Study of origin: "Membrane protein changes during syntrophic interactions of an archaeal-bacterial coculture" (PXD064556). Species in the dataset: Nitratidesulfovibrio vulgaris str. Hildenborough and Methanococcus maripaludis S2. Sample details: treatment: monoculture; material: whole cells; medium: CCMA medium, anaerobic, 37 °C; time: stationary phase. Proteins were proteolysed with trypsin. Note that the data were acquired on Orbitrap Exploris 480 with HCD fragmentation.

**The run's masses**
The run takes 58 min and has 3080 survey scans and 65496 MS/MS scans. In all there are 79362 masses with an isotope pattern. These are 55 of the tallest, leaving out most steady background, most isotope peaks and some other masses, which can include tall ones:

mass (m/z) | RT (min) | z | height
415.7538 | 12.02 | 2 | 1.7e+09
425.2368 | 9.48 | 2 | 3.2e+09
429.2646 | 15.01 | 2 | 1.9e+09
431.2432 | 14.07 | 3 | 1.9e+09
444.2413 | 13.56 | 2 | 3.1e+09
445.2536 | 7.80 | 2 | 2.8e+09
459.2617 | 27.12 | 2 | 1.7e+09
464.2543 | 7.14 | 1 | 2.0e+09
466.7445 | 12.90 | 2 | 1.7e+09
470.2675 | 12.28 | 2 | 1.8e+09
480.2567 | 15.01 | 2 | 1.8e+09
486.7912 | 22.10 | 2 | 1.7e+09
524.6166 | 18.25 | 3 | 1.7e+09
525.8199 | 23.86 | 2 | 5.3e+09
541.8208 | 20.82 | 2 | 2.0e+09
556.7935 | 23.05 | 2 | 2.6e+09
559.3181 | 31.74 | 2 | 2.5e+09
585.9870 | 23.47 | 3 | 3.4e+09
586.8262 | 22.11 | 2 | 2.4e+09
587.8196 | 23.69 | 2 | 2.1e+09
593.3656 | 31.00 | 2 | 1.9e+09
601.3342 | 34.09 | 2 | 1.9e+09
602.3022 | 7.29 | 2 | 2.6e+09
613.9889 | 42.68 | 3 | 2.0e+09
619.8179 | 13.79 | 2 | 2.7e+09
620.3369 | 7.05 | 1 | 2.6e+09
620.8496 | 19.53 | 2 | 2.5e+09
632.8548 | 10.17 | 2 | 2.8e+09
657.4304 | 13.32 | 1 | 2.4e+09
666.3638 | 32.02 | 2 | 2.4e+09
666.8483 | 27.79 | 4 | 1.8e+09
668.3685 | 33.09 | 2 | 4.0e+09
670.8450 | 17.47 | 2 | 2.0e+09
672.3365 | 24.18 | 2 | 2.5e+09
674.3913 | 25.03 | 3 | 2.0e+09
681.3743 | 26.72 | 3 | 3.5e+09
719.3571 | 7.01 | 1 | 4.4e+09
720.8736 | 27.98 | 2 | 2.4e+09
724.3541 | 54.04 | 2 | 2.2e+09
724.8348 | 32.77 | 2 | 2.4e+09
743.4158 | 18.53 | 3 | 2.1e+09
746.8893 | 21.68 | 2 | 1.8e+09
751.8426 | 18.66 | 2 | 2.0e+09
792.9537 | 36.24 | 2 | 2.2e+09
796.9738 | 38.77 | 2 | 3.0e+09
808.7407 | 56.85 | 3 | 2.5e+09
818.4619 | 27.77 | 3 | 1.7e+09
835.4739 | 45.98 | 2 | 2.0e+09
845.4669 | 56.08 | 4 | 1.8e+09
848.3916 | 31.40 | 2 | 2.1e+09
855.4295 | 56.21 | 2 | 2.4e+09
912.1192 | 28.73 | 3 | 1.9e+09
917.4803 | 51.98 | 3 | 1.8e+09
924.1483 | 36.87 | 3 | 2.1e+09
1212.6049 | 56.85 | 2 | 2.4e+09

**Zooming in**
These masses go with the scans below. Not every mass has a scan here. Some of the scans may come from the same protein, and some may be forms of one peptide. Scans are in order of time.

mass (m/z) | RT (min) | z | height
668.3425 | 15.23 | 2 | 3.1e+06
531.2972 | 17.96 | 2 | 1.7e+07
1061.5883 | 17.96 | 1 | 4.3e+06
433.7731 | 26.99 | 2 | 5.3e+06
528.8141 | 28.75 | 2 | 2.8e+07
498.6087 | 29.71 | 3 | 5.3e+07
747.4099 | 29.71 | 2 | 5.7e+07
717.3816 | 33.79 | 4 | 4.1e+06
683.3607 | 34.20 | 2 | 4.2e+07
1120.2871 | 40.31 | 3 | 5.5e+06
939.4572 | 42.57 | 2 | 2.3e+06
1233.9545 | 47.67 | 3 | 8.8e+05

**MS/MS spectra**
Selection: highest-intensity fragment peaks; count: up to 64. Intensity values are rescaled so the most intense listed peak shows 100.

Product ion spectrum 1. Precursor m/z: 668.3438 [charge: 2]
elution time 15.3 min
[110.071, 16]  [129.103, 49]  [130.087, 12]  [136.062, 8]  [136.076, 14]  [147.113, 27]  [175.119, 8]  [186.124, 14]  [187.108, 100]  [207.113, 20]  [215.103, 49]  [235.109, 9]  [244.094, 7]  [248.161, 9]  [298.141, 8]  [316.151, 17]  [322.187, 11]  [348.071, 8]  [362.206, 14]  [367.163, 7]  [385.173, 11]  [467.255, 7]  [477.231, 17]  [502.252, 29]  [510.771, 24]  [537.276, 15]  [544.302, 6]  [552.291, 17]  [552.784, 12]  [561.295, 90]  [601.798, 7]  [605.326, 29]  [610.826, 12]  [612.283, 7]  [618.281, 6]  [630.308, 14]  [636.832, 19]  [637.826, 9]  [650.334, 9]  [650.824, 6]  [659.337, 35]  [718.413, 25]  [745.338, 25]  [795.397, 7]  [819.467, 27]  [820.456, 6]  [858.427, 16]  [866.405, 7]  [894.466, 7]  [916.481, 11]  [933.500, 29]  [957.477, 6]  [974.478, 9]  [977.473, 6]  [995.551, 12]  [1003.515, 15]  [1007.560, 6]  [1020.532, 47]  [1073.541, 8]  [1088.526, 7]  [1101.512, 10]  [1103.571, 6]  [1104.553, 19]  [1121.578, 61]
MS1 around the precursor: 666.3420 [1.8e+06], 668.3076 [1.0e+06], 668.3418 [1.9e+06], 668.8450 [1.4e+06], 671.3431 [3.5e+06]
Best candidate: DVTSNTLKDNTK 0.99
What each peak is:
[110.071, 16][n/a]  [129.103, 49][y1-H2O+]  [130.087, 12][y1-NH3+]  [136.062, 8][n/a]  [136.076, 14][n/a]  [147.113, 27][y1+]  [175.119, 8][n/a]  [186.124, 14][n/a]  [187.108, 100][a2+]  [207.113, 20][n/a]  [215.103, 49][b2+]  [235.109, 9][n/a]  [244.094, 7][n/a]  [248.161, 9][y2+]  [298.141, 8][b3-H2O+]  [316.151, 17][b3+]  [322.187, 11][n/a]  [348.071, 8][n/a]  [362.206, 14][y3+]  [367.163, 7][n/a]  [385.173, 11][b4-H2O+]  [467.255, 7][y8++]  [477.231, 17][y4+]  [502.252, 29][y9-NH3++]  [510.771, 24][y9++]  [537.276, 15][n/a]  [544.302, 6][n/a]  [552.291, 17][y10-H2O++]  [552.784, 12][y10-NH3++]  [561.295, 90][y10++]  [601.798, 7][n/a]  [605.326, 29][y5+]  [610.826, 12][y11++]  [612.283, 7][n/a]  [618.281, 6][b6+]  [630.308, 14][n/a]  [636.832, 19][n/a]  [637.826, 9][n/a]  [650.334, 9][n/a]  [650.824, 6][n/a]  [659.337, 35][p-H2O++]  [718.413, 25][y6+]  [745.338, 25][n/a]  [795.397, 7][n/a]  [819.467, 27][y7+]  [820.456, 6][n/a]  [858.427, 16][n/a]  [866.405, 7][n/a]  [894.466, 7][n/a]  [916.481, 11][y8-NH3+]  [933.500, 29][y8+]  [957.477, 6][n/a]  [974.478, 9][b9+]  [977.473, 6][n/a]  [995.551, 12][n/a]  [1003.515, 15][y9-NH3+]  [1007.560, 6][n/a]  [1020.532, 47][y9+]  [1073.541, 8][n/a]  [1088.526, 7][b10+]  [1101.512, 10][n/a]  [1103.571, 6][y10-H2O+]  [1104.553, 19][y10-NH3+]  [1121.578, 61][y10+]

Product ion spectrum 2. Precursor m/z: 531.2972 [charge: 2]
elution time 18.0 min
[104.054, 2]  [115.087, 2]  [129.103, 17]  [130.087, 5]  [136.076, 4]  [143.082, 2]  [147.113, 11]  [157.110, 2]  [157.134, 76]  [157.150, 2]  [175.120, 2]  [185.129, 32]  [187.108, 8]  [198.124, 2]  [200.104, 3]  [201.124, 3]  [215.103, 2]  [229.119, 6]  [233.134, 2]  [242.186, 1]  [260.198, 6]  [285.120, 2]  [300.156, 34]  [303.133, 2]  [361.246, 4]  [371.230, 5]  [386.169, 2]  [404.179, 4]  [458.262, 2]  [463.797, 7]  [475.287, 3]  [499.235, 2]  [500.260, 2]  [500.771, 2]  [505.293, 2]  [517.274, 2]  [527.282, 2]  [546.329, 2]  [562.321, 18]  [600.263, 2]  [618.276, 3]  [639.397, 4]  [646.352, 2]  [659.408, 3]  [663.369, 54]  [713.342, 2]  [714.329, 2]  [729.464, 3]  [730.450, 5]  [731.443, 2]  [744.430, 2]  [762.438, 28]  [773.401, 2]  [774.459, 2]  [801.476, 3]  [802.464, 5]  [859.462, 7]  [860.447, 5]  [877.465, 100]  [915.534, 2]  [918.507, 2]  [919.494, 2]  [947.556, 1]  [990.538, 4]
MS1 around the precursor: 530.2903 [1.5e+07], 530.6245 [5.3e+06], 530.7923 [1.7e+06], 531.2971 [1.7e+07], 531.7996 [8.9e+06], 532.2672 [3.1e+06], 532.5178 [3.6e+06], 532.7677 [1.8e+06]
Best candidate: ALDVTSNTLK 0.99
What each peak is:
[104.054, 2][n/a]  [115.087, 2][n/a]  [129.103, 17][y1-H2O+]  [130.087, 5][y1-NH3+]  [136.076, 4][n/a]  [143.082, 2][n/a]  [147.113, 11][y1+]  [157.110, 2][n/a]  [157.134, 76][a2+]  [157.150, 2][n/a]  [175.120, 2][n/a]  [185.129, 32][b2+]  [187.108, 8][DV-CO internal]  [198.124, 2][n/a]  [200.104, 3][n/a]  [201.124, 3][VT internal]  [215.103, 2][DV internal]  [229.119, 6][LD internal]  [233.134, 2][n/a]  [242.186, 1][y2-H2O+]  [260.198, 6][y2+]  [285.120, 2][TSN-H2O internal]  [300.156, 34][b3+]  [303.133, 2][TSN internal]  [361.246, 4][y3+]  [371.230, 5][n/a]  [386.169, 2][n/a]  [404.179, 4][TSNT internal]  [458.262, 2][y4-NH3+]  [463.797, 7][n/a]  [475.287, 3][y4+]  [499.235, 2][n/a]  [500.260, 2][n/a]  [500.771, 2][n/a]  [505.293, 2][n/a]  [517.274, 2][n/a]  [527.282, 2][n/a]  [546.329, 2][n/a]  [562.321, 18][y5+]  [600.263, 2][n/a]  [618.276, 3][n/a]  [639.397, 4][n/a]  [646.352, 2][n/a]  [659.408, 3][n/a]  [663.369, 54][y6+]  [713.342, 2][n/a]  [714.329, 2][n/a]  [729.464, 3][n/a]  [730.450, 5][n/a]  [731.443, 2][n/a]  [744.430, 2][y7-H2O+]  [762.438, 28][y7+]  [773.401, 2][n/a]  [774.459, 2][n/a]  [801.476, 3][n/a]  [802.464, 5][n/a]  [859.462, 7][y8-H2O+]  [860.447, 5][n/a]  [877.465, 100][y8+]  [915.534, 2][n/a]  [918.507, 2][n/a]  [919.494, 2][n/a]  [947.556, 1][n/a]  [990.538, 4][n/a]

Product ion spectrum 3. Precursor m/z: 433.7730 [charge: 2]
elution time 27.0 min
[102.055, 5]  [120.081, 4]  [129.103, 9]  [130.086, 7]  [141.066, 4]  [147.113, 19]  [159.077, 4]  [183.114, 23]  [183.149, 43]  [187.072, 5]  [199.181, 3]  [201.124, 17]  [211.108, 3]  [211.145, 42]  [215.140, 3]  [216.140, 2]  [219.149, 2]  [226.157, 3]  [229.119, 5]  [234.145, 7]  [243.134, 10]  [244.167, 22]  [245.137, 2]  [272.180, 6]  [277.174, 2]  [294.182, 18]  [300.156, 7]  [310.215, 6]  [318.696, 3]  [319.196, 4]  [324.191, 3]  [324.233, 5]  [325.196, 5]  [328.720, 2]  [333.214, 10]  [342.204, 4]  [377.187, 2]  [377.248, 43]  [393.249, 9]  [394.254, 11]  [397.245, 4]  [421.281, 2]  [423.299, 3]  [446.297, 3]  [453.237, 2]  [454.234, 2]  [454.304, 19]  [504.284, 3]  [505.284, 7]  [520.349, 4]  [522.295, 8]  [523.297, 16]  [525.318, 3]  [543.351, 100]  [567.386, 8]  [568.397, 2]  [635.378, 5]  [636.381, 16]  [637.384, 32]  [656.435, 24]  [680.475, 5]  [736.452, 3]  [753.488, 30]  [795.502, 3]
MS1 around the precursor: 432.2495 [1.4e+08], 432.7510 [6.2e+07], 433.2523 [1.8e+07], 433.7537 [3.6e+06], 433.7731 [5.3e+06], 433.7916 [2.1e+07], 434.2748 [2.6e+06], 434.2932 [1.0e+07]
Best candidate: ADIIPLPK 0.90
What each peak is:
[102.055, 5][n/a]  [120.081, 4][n/a]  [129.103, 9][y1-H2O+]  [130.086, 7][y1-NH3+]  [141.066, 4][n/a]  [147.113, 19][y1+]  [159.077, 4][a2+]  [183.114, 23][n/a]  [183.149, 43][n/a]  [187.072, 5][b2+]  [199.181, 3][n/a]  [201.124, 17][n/a]  [211.108, 3][n/a]  [211.145, 42][n/a]  [215.140, 3][n/a]  [216.140, 2][n/a]  [219.149, 2][n/a]  [226.157, 3][y2-H2O+]  [229.119, 5][n/a]  [234.145, 7][n/a]  [243.134, 10][n/a]  [244.167, 22][y2+]  [245.137, 2][n/a]  [272.180, 6][n/a]  [277.174, 2][n/a]  [294.182, 18][n/a]  [300.156, 7][b3+]  [310.215, 6][n/a]  [318.696, 3][n/a]  [319.196, 4][n/a]  [324.191, 3][n/a]  [324.233, 5][n/a]  [325.196, 5][n/a]  [328.720, 2][n/a]  [333.214, 10][n/a]  [342.204, 4][n/a]  [377.187, 2][n/a]  [377.248, 43][n/a]  [393.249, 9][n/a]  [394.254, 11][n/a]  [397.245, 4][n/a]  [421.281, 2][n/a]  [423.299, 3][n/a]  [446.297, 3][n/a]  [453.237, 2][n/a]  [454.234, 2][n/a]  [454.304, 19][y4+]  [504.284, 3][n/a]  [505.284, 7][n/a]  [520.349, 4][n/a]  [522.295, 8][n/a]  [523.297, 16][n/a]  [525.318, 3][n/a]  [543.351, 100][n/a]  [567.386, 8][y5+]  [568.397, 2][n/a]  [635.378, 5][n/a]  [636.381, 16][n/a]  [637.384, 32][n/a]  [656.435, 24][n/a]  [680.475, 5][y6+]  [736.452, 3][n/a]  [753.488, 30][n/a]  [795.502, 3][y7+]
Likely interfering peptide: EVLEVFK (2+), giving 229.12 -> b2+ | 294.18 -> y2+ | 342.20 -> b3+ | 393.25 -> y3+ | 522.30 -> y4+ | 635.38 -> y5+

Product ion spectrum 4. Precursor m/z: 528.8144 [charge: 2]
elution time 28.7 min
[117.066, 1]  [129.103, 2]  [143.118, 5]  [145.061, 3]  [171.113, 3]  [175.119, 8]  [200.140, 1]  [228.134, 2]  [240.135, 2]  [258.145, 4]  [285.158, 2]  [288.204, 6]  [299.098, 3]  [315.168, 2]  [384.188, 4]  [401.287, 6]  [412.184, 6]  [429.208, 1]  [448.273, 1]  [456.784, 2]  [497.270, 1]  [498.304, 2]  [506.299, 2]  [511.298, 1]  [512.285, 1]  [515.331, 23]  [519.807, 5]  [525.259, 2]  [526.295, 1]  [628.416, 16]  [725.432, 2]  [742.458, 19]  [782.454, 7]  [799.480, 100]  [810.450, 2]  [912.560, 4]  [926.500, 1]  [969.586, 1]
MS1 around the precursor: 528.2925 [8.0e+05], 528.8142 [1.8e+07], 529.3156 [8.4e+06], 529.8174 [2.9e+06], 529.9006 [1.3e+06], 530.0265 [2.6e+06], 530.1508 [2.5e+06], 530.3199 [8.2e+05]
Best candidate: SGIGNLNLIR 0.99
What each peak is:
[117.066, 1][a2+]  [129.103, 2][n/a]  [143.118, 5][GI-CO internal]  [145.061, 3][b2+]  [171.113, 3][GI internal]  [175.119, 8][y1+]  [200.140, 1][NL-CO internal]  [228.134, 2][NL internal]  [240.135, 2][b3-H2O+]  [258.145, 4][b3+]  [285.158, 2][IGN internal]  [288.204, 6][y2+]  [299.098, 3][n/a]  [315.168, 2][b4+]  [384.188, 4][n/a]  [401.287, 6][y3+]  [412.184, 6][b5-NH3+]  [429.208, 1][b5+]  [448.273, 1][y8-NH3++]  [456.784, 2][y8++]  [497.270, 1][n/a]  [498.304, 2][y4-NH3+]  [506.299, 2][n/a]  [511.298, 1][n/a]  [512.285, 1][n/a]  [515.331, 23][y4+]  [519.807, 5][p-H2O++]  [525.259, 2][n/a]  [526.295, 1][n/a]  [628.416, 16][y5+]  [725.432, 2][y6-NH3+]  [742.458, 19][y6+]  [782.454, 7][y7-NH3+]  [799.480, 100][y7+]  [810.450, 2][n/a]  [912.560, 4][y8+]  [926.500, 1][n/a]  [969.586, 1][y9+]

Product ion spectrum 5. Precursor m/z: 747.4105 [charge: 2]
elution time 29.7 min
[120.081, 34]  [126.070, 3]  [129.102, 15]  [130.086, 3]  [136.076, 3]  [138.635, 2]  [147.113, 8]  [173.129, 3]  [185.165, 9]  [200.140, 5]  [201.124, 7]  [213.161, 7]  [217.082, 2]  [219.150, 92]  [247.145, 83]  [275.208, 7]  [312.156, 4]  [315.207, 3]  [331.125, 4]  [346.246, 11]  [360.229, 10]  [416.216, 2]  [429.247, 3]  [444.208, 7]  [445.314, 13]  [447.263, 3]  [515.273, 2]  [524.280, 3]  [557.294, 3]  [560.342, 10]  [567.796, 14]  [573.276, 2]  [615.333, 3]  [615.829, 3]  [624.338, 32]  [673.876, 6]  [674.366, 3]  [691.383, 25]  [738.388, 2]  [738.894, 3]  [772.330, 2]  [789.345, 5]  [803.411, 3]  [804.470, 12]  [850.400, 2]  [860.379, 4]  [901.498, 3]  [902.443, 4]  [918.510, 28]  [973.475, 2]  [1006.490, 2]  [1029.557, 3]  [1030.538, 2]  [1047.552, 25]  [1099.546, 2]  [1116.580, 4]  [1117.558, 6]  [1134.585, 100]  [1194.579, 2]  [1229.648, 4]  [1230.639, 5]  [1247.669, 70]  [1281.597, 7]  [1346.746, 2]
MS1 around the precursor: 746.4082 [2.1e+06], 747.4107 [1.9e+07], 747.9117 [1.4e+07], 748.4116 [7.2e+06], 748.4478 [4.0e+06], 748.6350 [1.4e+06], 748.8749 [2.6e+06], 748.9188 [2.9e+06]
Best candidate: FVISENIMDVAKK 0.50; or FVISENLMDVAKK 0.50
Mass alone cannot separate the I and L versions.
What each peak is, taking the likeliest candidate:
[120.081, 34][Imm-F]  [126.070, 3][n/a]  [129.102, 15][y1-H2O+]  [130.086, 3][y1-NH3+]  [136.076, 3][n/a]  [138.635, 2][n/a]  [147.113, 8][y1+]  [173.129, 3][IS-CO internal]  [185.165, 9][VI-CO internal]  [200.140, 5][AK internal]  [201.124, 7][IS internal]  [213.161, 7][VI internal]  [217.082, 2][SE internal]  [219.150, 92][a2+]  [247.145, 83][b2+]  [275.208, 7][y2+]  [312.156, 4][n/a]  [315.207, 3][n/a]  [331.125, 4][SEN internal]  [346.246, 11][y3+]  [360.229, 10][b3+]  [416.216, 2][n/a]  [429.247, 3][b4-H2O+]  [444.208, 7][ISEN internal]  [445.314, 13][y4+]  [447.263, 3][b4+]  [515.273, 2][y9-H2O++]  [524.280, 3][y9++]  [557.294, 3][n/a]  [560.342, 10][y5+]  [567.796, 14][y10++]  [573.276, 2][n/a]  [615.333, 3][y11-H2O++]  [615.829, 3][y11-NH3++]  [624.338, 32][y11++]  [673.876, 6][y12++]  [674.366, 3][n/a]  [691.383, 25][y6+]  [738.388, 2][n/a]  [738.894, 3][p-NH3++]  [772.330, 2][n/a]  [789.345, 5][n/a]  [803.411, 3][n/a]  [804.470, 12][y7+]  [850.400, 2][n/a]  [860.379, 4][n/a]  [901.498, 3][n/a]  [902.443, 4][n/a]  [918.510, 28][y8+]  [973.475, 2][n/a]  [1006.490, 2][n/a]  [1029.557, 3][n/a]  [1030.538, 2][n/a]  [1047.552, 25][y9+]  [1099.546, 2][n/a]  [1116.580, 4][y10-H2O+]  [1117.558, 6][y10-NH3+]  [1134.585, 100][y10+]  [1194.579, 2][n/a]  [1229.648, 4][y11-H2O+]  [1230.639, 5][y11-NH3+]  [1247.669, 70][y11+]  [1281.597, 7][n/a]  [1346.746, 2][y12+]

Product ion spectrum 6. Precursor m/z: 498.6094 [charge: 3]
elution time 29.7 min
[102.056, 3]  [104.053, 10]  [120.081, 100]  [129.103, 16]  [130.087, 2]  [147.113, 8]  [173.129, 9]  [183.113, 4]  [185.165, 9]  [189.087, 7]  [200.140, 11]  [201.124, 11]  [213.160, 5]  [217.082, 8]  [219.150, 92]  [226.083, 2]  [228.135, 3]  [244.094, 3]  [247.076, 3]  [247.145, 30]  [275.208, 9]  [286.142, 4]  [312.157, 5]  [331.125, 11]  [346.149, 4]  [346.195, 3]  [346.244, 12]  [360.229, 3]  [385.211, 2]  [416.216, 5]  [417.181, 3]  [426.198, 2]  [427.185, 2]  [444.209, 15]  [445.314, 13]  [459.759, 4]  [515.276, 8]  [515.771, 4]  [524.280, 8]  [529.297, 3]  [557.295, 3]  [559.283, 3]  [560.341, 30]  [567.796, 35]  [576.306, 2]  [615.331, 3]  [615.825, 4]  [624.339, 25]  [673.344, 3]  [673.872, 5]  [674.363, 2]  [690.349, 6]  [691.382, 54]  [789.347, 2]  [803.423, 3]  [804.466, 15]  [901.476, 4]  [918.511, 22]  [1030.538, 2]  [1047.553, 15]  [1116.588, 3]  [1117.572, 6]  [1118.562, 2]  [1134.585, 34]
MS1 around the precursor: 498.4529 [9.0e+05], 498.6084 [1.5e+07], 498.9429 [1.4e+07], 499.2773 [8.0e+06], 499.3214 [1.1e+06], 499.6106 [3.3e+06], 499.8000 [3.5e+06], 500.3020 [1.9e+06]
Best candidate: FVISENIMDVAKK 0.50; or FVISENLMDVAKK 0.50
Mass alone cannot separate the I and L versions.
What each peak is, taking the likeliest candidate:
[102.056, 3][Imm-E]  [104.053, 10][Imm-M]  [120.081, 100][Imm-F]  [129.103, 16][y1-H2O+]  [130.087, 2][y1-NH3+]  [147.113, 8][y1+]  [173.129, 9][IS-CO internal]  [183.113, 4][IS-H2O internal]  [185.165, 9][VI-CO internal]  [189.087, 7][SE-CO internal]  [200.140, 11][AK internal]  [201.124, 11][IS internal]  [213.160, 5][VI internal]  [217.082, 8][SE internal]  [219.150, 92][a2+]  [226.083, 2][EN-H2O internal]  [228.135, 3][NI internal]  [244.094, 3][EN internal]  [247.076, 3][MD internal]  [247.145, 30][b2+]  [275.208, 9][y2+]  [286.142, 4][DVA internal]  [312.157, 5][n/a]  [331.125, 11][SEN internal]  [346.149, 4][n/a]  [346.195, 3][y6++]  [346.244, 12][y3+]  [360.229, 3][b3+]  [385.211, 2][n/a]  [416.216, 5][n/a]  [417.181, 3][MDVA internal]  [426.198, 2][n/a]  [427.185, 2][n/a]  [444.209, 15][ISEN internal]  [445.314, 13][y4+]  [459.759, 4][y8++]  [515.276, 8][y9-H2O++]  [515.771, 4][y9-NH3++]  [524.280, 8][y9++]  [529.297, 3][n/a]  [557.295, 3][n/a]  [559.283, 3][y10-NH3++]  [560.341, 30][y5+]  [567.796, 35][y10++]  [576.306, 2][b5+]  [615.331, 3][y11-H2O++]  [615.825, 4][y11-NH3++]  [624.339, 25][y11++]  [673.344, 3][n/a]  [673.872, 5][y12++]  [674.363, 2][n/a]  [690.349, 6][b6+]  [691.382, 54][y6+]  [789.347, 2][n/a]  [803.423, 3][n/a]  [804.466, 15][y7+]  [901.476, 4][y8-NH3+]  [918.511, 22][y8+]  [1030.538, 2][n/a]  [1047.553, 15][y9+]  [1116.588, 3][n/a]  [1117.572, 6][n/a]  [1118.562, 2][n/a]  [1134.585, 34][y10+]

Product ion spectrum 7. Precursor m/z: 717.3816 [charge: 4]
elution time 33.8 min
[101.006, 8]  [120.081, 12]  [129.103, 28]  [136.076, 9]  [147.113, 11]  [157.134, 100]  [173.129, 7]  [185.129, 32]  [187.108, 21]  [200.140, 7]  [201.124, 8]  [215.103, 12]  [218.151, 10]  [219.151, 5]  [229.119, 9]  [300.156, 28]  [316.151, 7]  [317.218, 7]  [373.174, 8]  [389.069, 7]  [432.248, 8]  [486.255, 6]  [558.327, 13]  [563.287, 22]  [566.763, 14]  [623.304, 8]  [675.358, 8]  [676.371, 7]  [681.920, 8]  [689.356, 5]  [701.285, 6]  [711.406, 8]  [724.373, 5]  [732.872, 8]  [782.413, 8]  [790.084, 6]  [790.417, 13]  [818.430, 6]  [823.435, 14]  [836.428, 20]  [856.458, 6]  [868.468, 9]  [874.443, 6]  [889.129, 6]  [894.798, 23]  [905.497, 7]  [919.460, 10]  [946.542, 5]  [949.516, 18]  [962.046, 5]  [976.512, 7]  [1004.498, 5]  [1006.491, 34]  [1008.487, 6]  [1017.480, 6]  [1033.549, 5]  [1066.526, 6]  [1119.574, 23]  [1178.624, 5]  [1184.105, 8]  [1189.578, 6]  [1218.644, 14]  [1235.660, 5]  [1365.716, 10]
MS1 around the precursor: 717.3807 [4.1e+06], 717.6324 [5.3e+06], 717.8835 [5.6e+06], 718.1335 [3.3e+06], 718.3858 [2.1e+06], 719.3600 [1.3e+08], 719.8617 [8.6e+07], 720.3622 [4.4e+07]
Best candidate: ALDVTSNTLKDNTKFVISENIMDVAK 0.50; or ALDVTSNTLKDNTKFVISENLMDVAK 0.50
Mass alone cannot separate the I and L versions.
What each peak is, taking the likeliest candidate:
[101.006, 8][n/a]  [120.081, 12][Imm-F]  [129.103, 28][y1-H2O+]  [136.076, 9][n/a]  [147.113, 11][y1+]  [157.134, 100][a2+]  [173.129, 7][n/a]  [185.129, 32][b2+]  [187.108, 21][DV-CO internal]  [200.140, 7][y2-H2O+]  [201.124, 8][y2-NH3+]  [215.103, 12][DV internal]  [218.151, 10][y2+]  [219.151, 5][n/a]  [229.119, 9][LD internal]  [300.156, 28][b3+]  [316.151, 7][DVT internal]  [317.218, 7][y3+]  [373.174, 8][n/a]  [389.069, 7][n/a]  [432.248, 8][y4+]  [486.255, 6][n/a]  [558.327, 13][n/a]  [563.287, 22][y5+]  [566.763, 14][n/a]  [623.304, 8][n/a]  [675.358, 8][n/a]  [676.371, 7][y6+]  [681.920, 8][n/a]  [689.356, 5][n/a]  [701.285, 6][n/a]  [711.406, 8][n/a]  [724.373, 5][n/a]  [732.872, 8][n/a]  [782.413, 8][n/a]  [790.084, 6][n/a]  [790.417, 13][y7+]  [818.430, 6][n/a]  [823.435, 14][y22+++]  [836.428, 20][n/a]  [856.458, 6][y23+++]  [868.468, 9][n/a]  [874.443, 6][n/a]  [889.129, 6][n/a]  [894.798, 23][y24+++]  [905.497, 7][n/a]  [919.460, 10][y8+]  [946.542, 5][n/a]  [949.516, 18][n/a]  [962.046, 5][n/a]  [976.512, 7][y17++]  [1004.498, 5][n/a]  [1006.491, 34][y9+]  [1008.487, 6][n/a]  [1017.480, 6][n/a]  [1033.549, 5][n/a]  [1066.526, 6][n/a]  [1119.574, 23][y10+]  [1178.624, 5][n/a]  [1184.105, 8][y21++]  [1189.578, 6][n/a]  [1218.644, 14][y11+]  [1235.660, 5][n/a]  [1365.716, 10][y12+]

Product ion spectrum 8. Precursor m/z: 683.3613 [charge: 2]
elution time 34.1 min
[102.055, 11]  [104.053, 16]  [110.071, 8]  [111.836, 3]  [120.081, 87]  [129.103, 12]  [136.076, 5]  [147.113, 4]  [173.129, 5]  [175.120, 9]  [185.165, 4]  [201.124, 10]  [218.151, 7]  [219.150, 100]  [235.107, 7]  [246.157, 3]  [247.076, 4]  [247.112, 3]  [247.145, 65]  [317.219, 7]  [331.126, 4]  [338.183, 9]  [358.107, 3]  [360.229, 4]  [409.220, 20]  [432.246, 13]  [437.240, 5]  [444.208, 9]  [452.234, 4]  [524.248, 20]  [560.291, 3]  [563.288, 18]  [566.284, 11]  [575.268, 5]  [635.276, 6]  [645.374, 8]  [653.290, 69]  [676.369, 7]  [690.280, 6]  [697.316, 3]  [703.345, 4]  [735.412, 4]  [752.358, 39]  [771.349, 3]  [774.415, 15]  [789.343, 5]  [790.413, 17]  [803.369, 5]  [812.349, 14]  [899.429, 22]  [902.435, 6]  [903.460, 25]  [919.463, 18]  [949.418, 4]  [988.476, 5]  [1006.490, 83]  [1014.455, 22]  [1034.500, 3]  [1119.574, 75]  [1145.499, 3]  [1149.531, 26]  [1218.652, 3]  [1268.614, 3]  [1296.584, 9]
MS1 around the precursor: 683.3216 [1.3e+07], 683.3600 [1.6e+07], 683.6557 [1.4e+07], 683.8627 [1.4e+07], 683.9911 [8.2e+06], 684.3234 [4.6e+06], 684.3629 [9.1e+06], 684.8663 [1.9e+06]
Best candidate: FVISENIMDVAK 0.50; or FVISENLMDVAK 0.50
Mass alone cannot separate the I and L versions.
What each peak is, taking the likeliest candidate:
[102.055, 11][Imm-E]  [104.053, 16][Imm-M]  [110.071, 8][n/a]  [111.836, 3][n/a]  [120.081, 87][Imm-F]  [129.103, 12][y1-H2O+]  [136.076, 5][n/a]  [147.113, 4][y1+]  [173.129, 5][n/a]  [175.120, 9][n/a]  [185.165, 4][n/a]  [201.124, 10][y2-NH3+]  [218.151, 7][y2+]  [219.150, 100][a2+]  [235.107, 7][n/a]  [246.157, 3][n/a]  [247.076, 4][MD internal]  [247.112, 3][n/a]  [247.145, 65][b2+]  [317.219, 7][y3+]  [331.126, 4][SEN internal]  [338.183, 9][n/a]  [358.107, 3][n/a]  [360.229, 4][b3+]  [409.220, 20][n/a]  [432.246, 13][y4+]  [437.240, 5][n/a]  [444.208, 9][ISEN internal]  [452.234, 4][n/a]  [524.248, 20][n/a]  [560.291, 3][y10++]  [563.288, 18][y5+]  [566.284, 11][n/a]  [575.268, 5][n/a]  [635.276, 6][n/a]  [645.374, 8][n/a]  [653.290, 69][n/a]  [676.369, 7][y6+]  [690.280, 6][n/a]  [697.316, 3][n/a]  [703.345, 4][n/a]  [735.412, 4][n/a]  [752.358, 39][n/a]  [771.349, 3][n/a]  [774.415, 15][n/a]  [789.343, 5][n/a]  [790.413, 17][y7+]  [803.369, 5][n/a]  [812.349, 14][n/a]  [899.429, 22][n/a]  [902.435, 6][y8-NH3+]  [903.460, 25][n/a]  [919.463, 18][y8+]  [949.418, 4][n/a]  [988.476, 5][y9-H2O+]  [1006.490, 83][y9+]  [1014.455, 22][n/a]  [1034.500, 3][n/a]  [1119.574, 75][y10+]  [1145.499, 3][n/a]  [1149.531, 26][n/a]  [1218.652, 3][y11+]  [1268.614, 3][n/a]  [1296.584, 9][n/a]
Likely interfering peptide: TVHPPLEEMDFVEDYAR (3+), giving 175.12 -> y1+ | 246.16 -> y2+ | 338.18 -> b3+ | 409.22 -> y3+ | 524.25 -> y4+ | 645.37 -> b6+ | 653.29 -> y5+ | 752.36 -> y6+ | 774.42 -> b7+ | 899.43 -> y7+ | 903.46 -> b8+ | 1014.46 -> y8+ | 1034.50 -> b9+ | 1145.50 -> y9+ | 1149.53 -> b10+

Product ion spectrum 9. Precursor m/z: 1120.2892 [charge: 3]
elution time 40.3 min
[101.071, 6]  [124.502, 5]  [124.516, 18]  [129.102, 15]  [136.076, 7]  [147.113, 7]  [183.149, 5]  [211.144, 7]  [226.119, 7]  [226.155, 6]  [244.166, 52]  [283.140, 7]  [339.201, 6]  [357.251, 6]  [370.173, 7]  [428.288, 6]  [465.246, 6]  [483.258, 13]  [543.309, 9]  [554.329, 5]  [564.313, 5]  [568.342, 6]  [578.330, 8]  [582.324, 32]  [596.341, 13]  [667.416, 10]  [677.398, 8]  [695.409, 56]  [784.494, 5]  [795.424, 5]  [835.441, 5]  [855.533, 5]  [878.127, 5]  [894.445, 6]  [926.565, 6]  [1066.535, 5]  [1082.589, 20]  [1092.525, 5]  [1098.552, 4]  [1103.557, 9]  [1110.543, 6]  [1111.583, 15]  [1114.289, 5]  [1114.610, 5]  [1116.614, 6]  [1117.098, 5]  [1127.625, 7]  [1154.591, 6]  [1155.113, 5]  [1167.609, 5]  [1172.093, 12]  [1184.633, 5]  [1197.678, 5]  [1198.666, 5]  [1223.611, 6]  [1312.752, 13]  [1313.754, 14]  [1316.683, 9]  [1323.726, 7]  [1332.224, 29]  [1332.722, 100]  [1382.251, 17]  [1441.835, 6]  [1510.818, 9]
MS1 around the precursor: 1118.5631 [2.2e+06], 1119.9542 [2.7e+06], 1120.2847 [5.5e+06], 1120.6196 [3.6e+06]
Best candidate: IPQGSLVPTAYGYQ[Deamidated]ISEIKGETVAAGISVAIPK 0.65
What each peak is:
[101.071, 6][Imm-Q]  [124.502, 5][n/a]  [124.516, 18][n/a]  [129.102, 15][y1-H2O+]  [136.076, 7][Imm-Y]  [147.113, 7][y1+]  [183.149, 5][a2+]  [211.144, 7][b2+]  [226.119, 7][PQ internal]  [226.155, 6][y2-H2O+]  [244.166, 52][y2+]  [283.140, 7][PQG internal]  [339.201, 6][b3+]  [357.251, 6][y3+]  [370.173, 7][PQGS internal]  [428.288, 6][y4+]  [465.246, 6][b5-H2O+]  [483.258, 13][b5+]  [543.309, 9][n/a]  [554.329, 5][n/a]  [564.313, 5][n/a]  [568.342, 6][n/a]  [578.330, 8][b6-H2O+]  [582.324, 32][PQGSLV internal]  [596.341, 13][b6+]  [667.416, 10][a7+]  [677.398, 8][b7-H2O+]  [695.409, 56][b7+]  [784.494, 5][y8+]  [795.424, 5][n/a]  [835.441, 5][n/a]  [855.533, 5][y9+]  [878.127, 5][n/a]  [894.445, 6][n/a]  [926.565, 6][y10+]  [1066.535, 5][n/a]  [1082.589, 20][y32+++]  [1092.525, 5][n/a]  [1098.552, 4][n/a]  [1103.557, 9][n/a]  [1110.543, 6][n/a]  [1111.583, 15][n/a]  [1114.289, 5][n/a]  [1114.610, 5][p-NH3+++]  [1116.614, 6][y22++]  [1117.098, 5][n/a]  [1127.625, 7][b11+]  [1154.591, 6][n/a]  [1155.113, 5][n/a]  [1167.609, 5][b22++]  [1172.093, 12][n/a]  [1184.633, 5][b12+]  [1197.678, 5][n/a]  [1198.666, 5][n/a]  [1223.611, 6][n/a]  [1312.752, 13][y14+]  [1313.754, 14][y14+ isotope]  [1316.683, 9][b26++]  [1323.726, 7][n/a]  [1332.224, 29][n/a]  [1332.722, 100][y26++]  [1382.251, 17][y27++]  [1441.835, 6][n/a]  [1510.818, 9][y30++]

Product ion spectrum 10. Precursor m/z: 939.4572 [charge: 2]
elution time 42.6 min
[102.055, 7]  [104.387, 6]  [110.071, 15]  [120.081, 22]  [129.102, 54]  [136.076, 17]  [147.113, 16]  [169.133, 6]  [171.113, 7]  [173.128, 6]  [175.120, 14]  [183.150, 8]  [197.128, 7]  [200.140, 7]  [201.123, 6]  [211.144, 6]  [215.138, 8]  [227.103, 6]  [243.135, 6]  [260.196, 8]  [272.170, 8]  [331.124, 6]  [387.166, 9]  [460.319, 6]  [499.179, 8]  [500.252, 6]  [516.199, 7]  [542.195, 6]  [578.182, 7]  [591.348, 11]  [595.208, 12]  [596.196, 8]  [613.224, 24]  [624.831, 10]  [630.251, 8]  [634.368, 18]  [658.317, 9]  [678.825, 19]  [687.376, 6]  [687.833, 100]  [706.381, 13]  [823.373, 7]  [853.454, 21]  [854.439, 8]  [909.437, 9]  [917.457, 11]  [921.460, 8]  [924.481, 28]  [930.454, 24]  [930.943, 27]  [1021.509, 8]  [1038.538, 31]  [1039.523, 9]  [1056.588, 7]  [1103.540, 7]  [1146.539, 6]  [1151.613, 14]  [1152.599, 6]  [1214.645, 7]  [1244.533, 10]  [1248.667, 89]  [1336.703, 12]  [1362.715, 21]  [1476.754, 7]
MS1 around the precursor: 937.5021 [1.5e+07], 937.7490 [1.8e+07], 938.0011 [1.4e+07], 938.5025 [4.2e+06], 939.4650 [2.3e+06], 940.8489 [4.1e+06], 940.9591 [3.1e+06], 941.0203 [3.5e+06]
Best candidate: GTGDANNPLNAFDMSLLK 0.99
What each peak is:
[102.055, 7][n/a]  [104.387, 6][n/a]  [110.071, 15][n/a]  [120.081, 22][Imm-F]  [129.102, 54][y1-H2O+]  [136.076, 17][n/a]  [147.113, 16][y1+]  [169.133, 6][n/a]  [171.113, 7][n/a]  [173.128, 6][SL-CO internal]  [175.120, 14][n/a]  [183.150, 8][PL-CO internal]  [197.128, 7][n/a]  [200.140, 7][n/a]  [201.123, 6][SL internal]  [211.144, 6][PL internal]  [215.138, 8][n/a]  [227.103, 6][n/a]  [243.135, 6][n/a]  [260.196, 8][y2+]  [272.170, 8][n/a]  [331.124, 6][b4+]  [387.166, 9][n/a]  [460.319, 6][y4+]  [499.179, 8][b6-NH3+]  [500.252, 6][n/a]  [516.199, 7][b6+]  [542.195, 6][n/a]  [578.182, 7][n/a]  [591.348, 11][y5+]  [595.208, 12][n/a]  [596.196, 8][n/a]  [613.224, 24][b7-NH3+]  [624.831, 10][y11++]  [630.251, 8][b7+]  [634.368, 18][n/a]  [658.317, 9][PLNAFD internal]  [678.825, 19][n/a]  [687.376, 6][n/a]  [687.833, 100][n/a]  [706.381, 13][y6+]  [823.373, 7][b9-NH3+]  [853.454, 21][y7+]  [854.439, 8][n/a]  [909.437, 9][n/a]  [917.457, 11][n/a]  [921.460, 8][n/a]  [924.481, 28][y8+]  [930.454, 24][p-H2O++]  [930.943, 27][p-NH3++]  [1021.509, 8][y9-NH3+]  [1038.538, 31][y9+]  [1039.523, 9][n/a]  [1056.588, 7][n/a]  [1103.540, 7][n/a]  [1146.539, 6][n/a]  [1151.613, 14][y10+]  [1152.599, 6][n/a]  [1214.645, 7][n/a]  [1244.533, 10][n/a]  [1248.667, 89][y11+]  [1336.703, 12][n/a]  [1362.715, 21][y12+]  [1476.754, 7][y13+]

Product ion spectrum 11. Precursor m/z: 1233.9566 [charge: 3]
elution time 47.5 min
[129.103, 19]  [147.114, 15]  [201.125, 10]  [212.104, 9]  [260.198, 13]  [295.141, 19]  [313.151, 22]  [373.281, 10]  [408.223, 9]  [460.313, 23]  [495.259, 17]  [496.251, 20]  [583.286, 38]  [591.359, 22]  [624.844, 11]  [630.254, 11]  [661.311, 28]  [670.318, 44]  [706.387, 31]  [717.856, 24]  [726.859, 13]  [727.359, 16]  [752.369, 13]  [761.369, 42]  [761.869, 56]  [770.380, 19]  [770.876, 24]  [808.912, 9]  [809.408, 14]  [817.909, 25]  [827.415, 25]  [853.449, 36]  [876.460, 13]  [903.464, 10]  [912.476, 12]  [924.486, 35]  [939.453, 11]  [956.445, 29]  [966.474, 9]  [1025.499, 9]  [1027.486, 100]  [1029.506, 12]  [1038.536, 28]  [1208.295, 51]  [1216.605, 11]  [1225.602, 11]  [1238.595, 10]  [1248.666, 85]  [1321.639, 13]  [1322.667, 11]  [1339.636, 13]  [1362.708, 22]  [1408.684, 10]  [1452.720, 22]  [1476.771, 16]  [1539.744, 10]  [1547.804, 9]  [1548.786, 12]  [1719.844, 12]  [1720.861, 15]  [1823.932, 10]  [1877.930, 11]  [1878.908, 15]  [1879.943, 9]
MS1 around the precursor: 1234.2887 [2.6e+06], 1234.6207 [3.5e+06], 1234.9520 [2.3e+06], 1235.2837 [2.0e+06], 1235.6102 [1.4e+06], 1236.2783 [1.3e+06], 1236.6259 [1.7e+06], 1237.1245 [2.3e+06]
Relative to scan 10, this peptide measures about 1821.95 Da heavier. The peaks in common include scan 10's y6+, y7+, y8+, y9+, y11+, y11++, y12+ and y13+.
Best candidate: SSAIHSPFEAPNTISLVAGTGDANNPLNAFDMSLLK 0.99
What each peak is:
[129.103, 19][y1-H2O+]  [147.114, 15][y1+]  [201.125, 10][IS internal]  [212.104, 9][PN internal]  [260.198, 13][y2+]  [295.141, 19][PNT-H2O internal]  [313.151, 22][PNT internal]  [373.281, 10][y3+]  [408.223, 9][n/a]  [460.313, 23][y4+]  [495.259, 17][n/a]  [496.251, 20][b5+]  [583.286, 38][b6+]  [591.359, 22][y5+]  [624.844, 11][y11++]  [630.254, 11][n/a]  [661.311, 28][b13-H2O++]  [670.318, 44][b13++]  [706.387, 31][y6+]  [717.856, 24][b14-H2O++]  [726.859, 13][b14++]  [727.359, 16][b14++ isotope]  [752.369, 13][n/a]  [761.369, 42][b15-H2O++]  [761.869, 56][b15-NH3++]  [770.380, 19][b15++]  [770.876, 24][b15++ isotope]  [808.912, 9][n/a]  [809.408, 14][b8-H2O+]  [817.909, 25][b16-H2O++]  [827.415, 25][b8+]  [853.449, 36][y7+]  [876.460, 13][b17++]  [903.464, 10][b18-NH3++]  [912.476, 12][n/a]  [924.486, 35][y8+]  [939.453, 11][y18++]  [956.445, 29][b9+]  [966.474, 9][y19-NH3++]  [1025.499, 9][n/a]  [1027.486, 100][b10+]  [1029.506, 12][n/a]  [1038.536, 28][y9+]  [1208.295, 51][n/a]  [1216.605, 11][n/a]  [1225.602, 11][n/a]  [1238.595, 10][b12+]  [1248.666, 85][y11+]  [1321.639, 13][b13-H2O+]  [1322.667, 11][b27-H2O++]  [1339.636, 13][b13+]  [1362.708, 22][y12+]  [1408.684, 10][n/a]  [1452.720, 22][b14+]  [1476.771, 16][y13+]  [1539.744, 10][b15+]  [1547.804, 9][y14+]  [1548.786, 12][n/a]  [1719.844, 12][y16+]  [1720.861, 15][y16+ isotope]  [1823.932, 10][n/a]  [1877.930, 11][y18+]  [1878.908, 15][n/a]  [1879.943, 9][b19+]

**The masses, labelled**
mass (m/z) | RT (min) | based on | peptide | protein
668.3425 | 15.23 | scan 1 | DVTSNTLKDNTK | Band 7 protein:Stomatin (Q6LYF5)
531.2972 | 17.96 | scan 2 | ALDVTSNTLK | Band 7 protein:Stomatin (Q6LYF5)
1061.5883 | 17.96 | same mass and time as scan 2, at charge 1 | ALDVTSNTLK | Band 7 protein:Stomatin (Q6LYF5)
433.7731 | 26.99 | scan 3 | ADIIPLPK | pdaD
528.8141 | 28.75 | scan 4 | SGIGNLNLIR | pdaD
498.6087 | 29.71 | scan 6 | FVISENIMDVAKK (I or L uncertain) | Band 7 protein:Stomatin (Q6LYF5)
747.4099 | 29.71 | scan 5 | FVISENIMDVAKK (I or L uncertain) | Band 7 protein:Stomatin (Q6LYF5)
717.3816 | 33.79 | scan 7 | ALDVTSNTLKDNTKFVISENIMDVAK (I or L uncertain) | Band 7 protein:Stomatin (Q6LYF5)
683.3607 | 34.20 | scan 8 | FVISENIMDVAK (I or L uncertain) | Band 7 protein:Stomatin (Q6LYF5)
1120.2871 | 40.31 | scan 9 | IPQGSLVPTAYGYQ[Deamidated]ISEIKGETVAAGISVAIPK (uncertain) | pdaD, if the peptide is right
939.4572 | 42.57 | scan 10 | GTGDANNPLNAFDMSLLK | pdaD
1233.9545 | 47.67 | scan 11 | SSAIHSPFEAPNTISLVAGTGDANNPLNAFDMSLLK | pdaD

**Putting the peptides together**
- Scans 1, 2, 5, 6, 7 and 8: 5 peptides of Band 7 protein:Stomatin (MMP1036, Q6LYF5). These scans cover residues 238-264 of its 268 residues.
- Scans 3, 4, 10 and 11: 4 peptides of Pyruvoyl-dependent arginine decarboxylase (pdaD, Q6LWX2). These scans cover residues 4-49 and 58-65 of its 164 residues. Scan 9 may belong here too.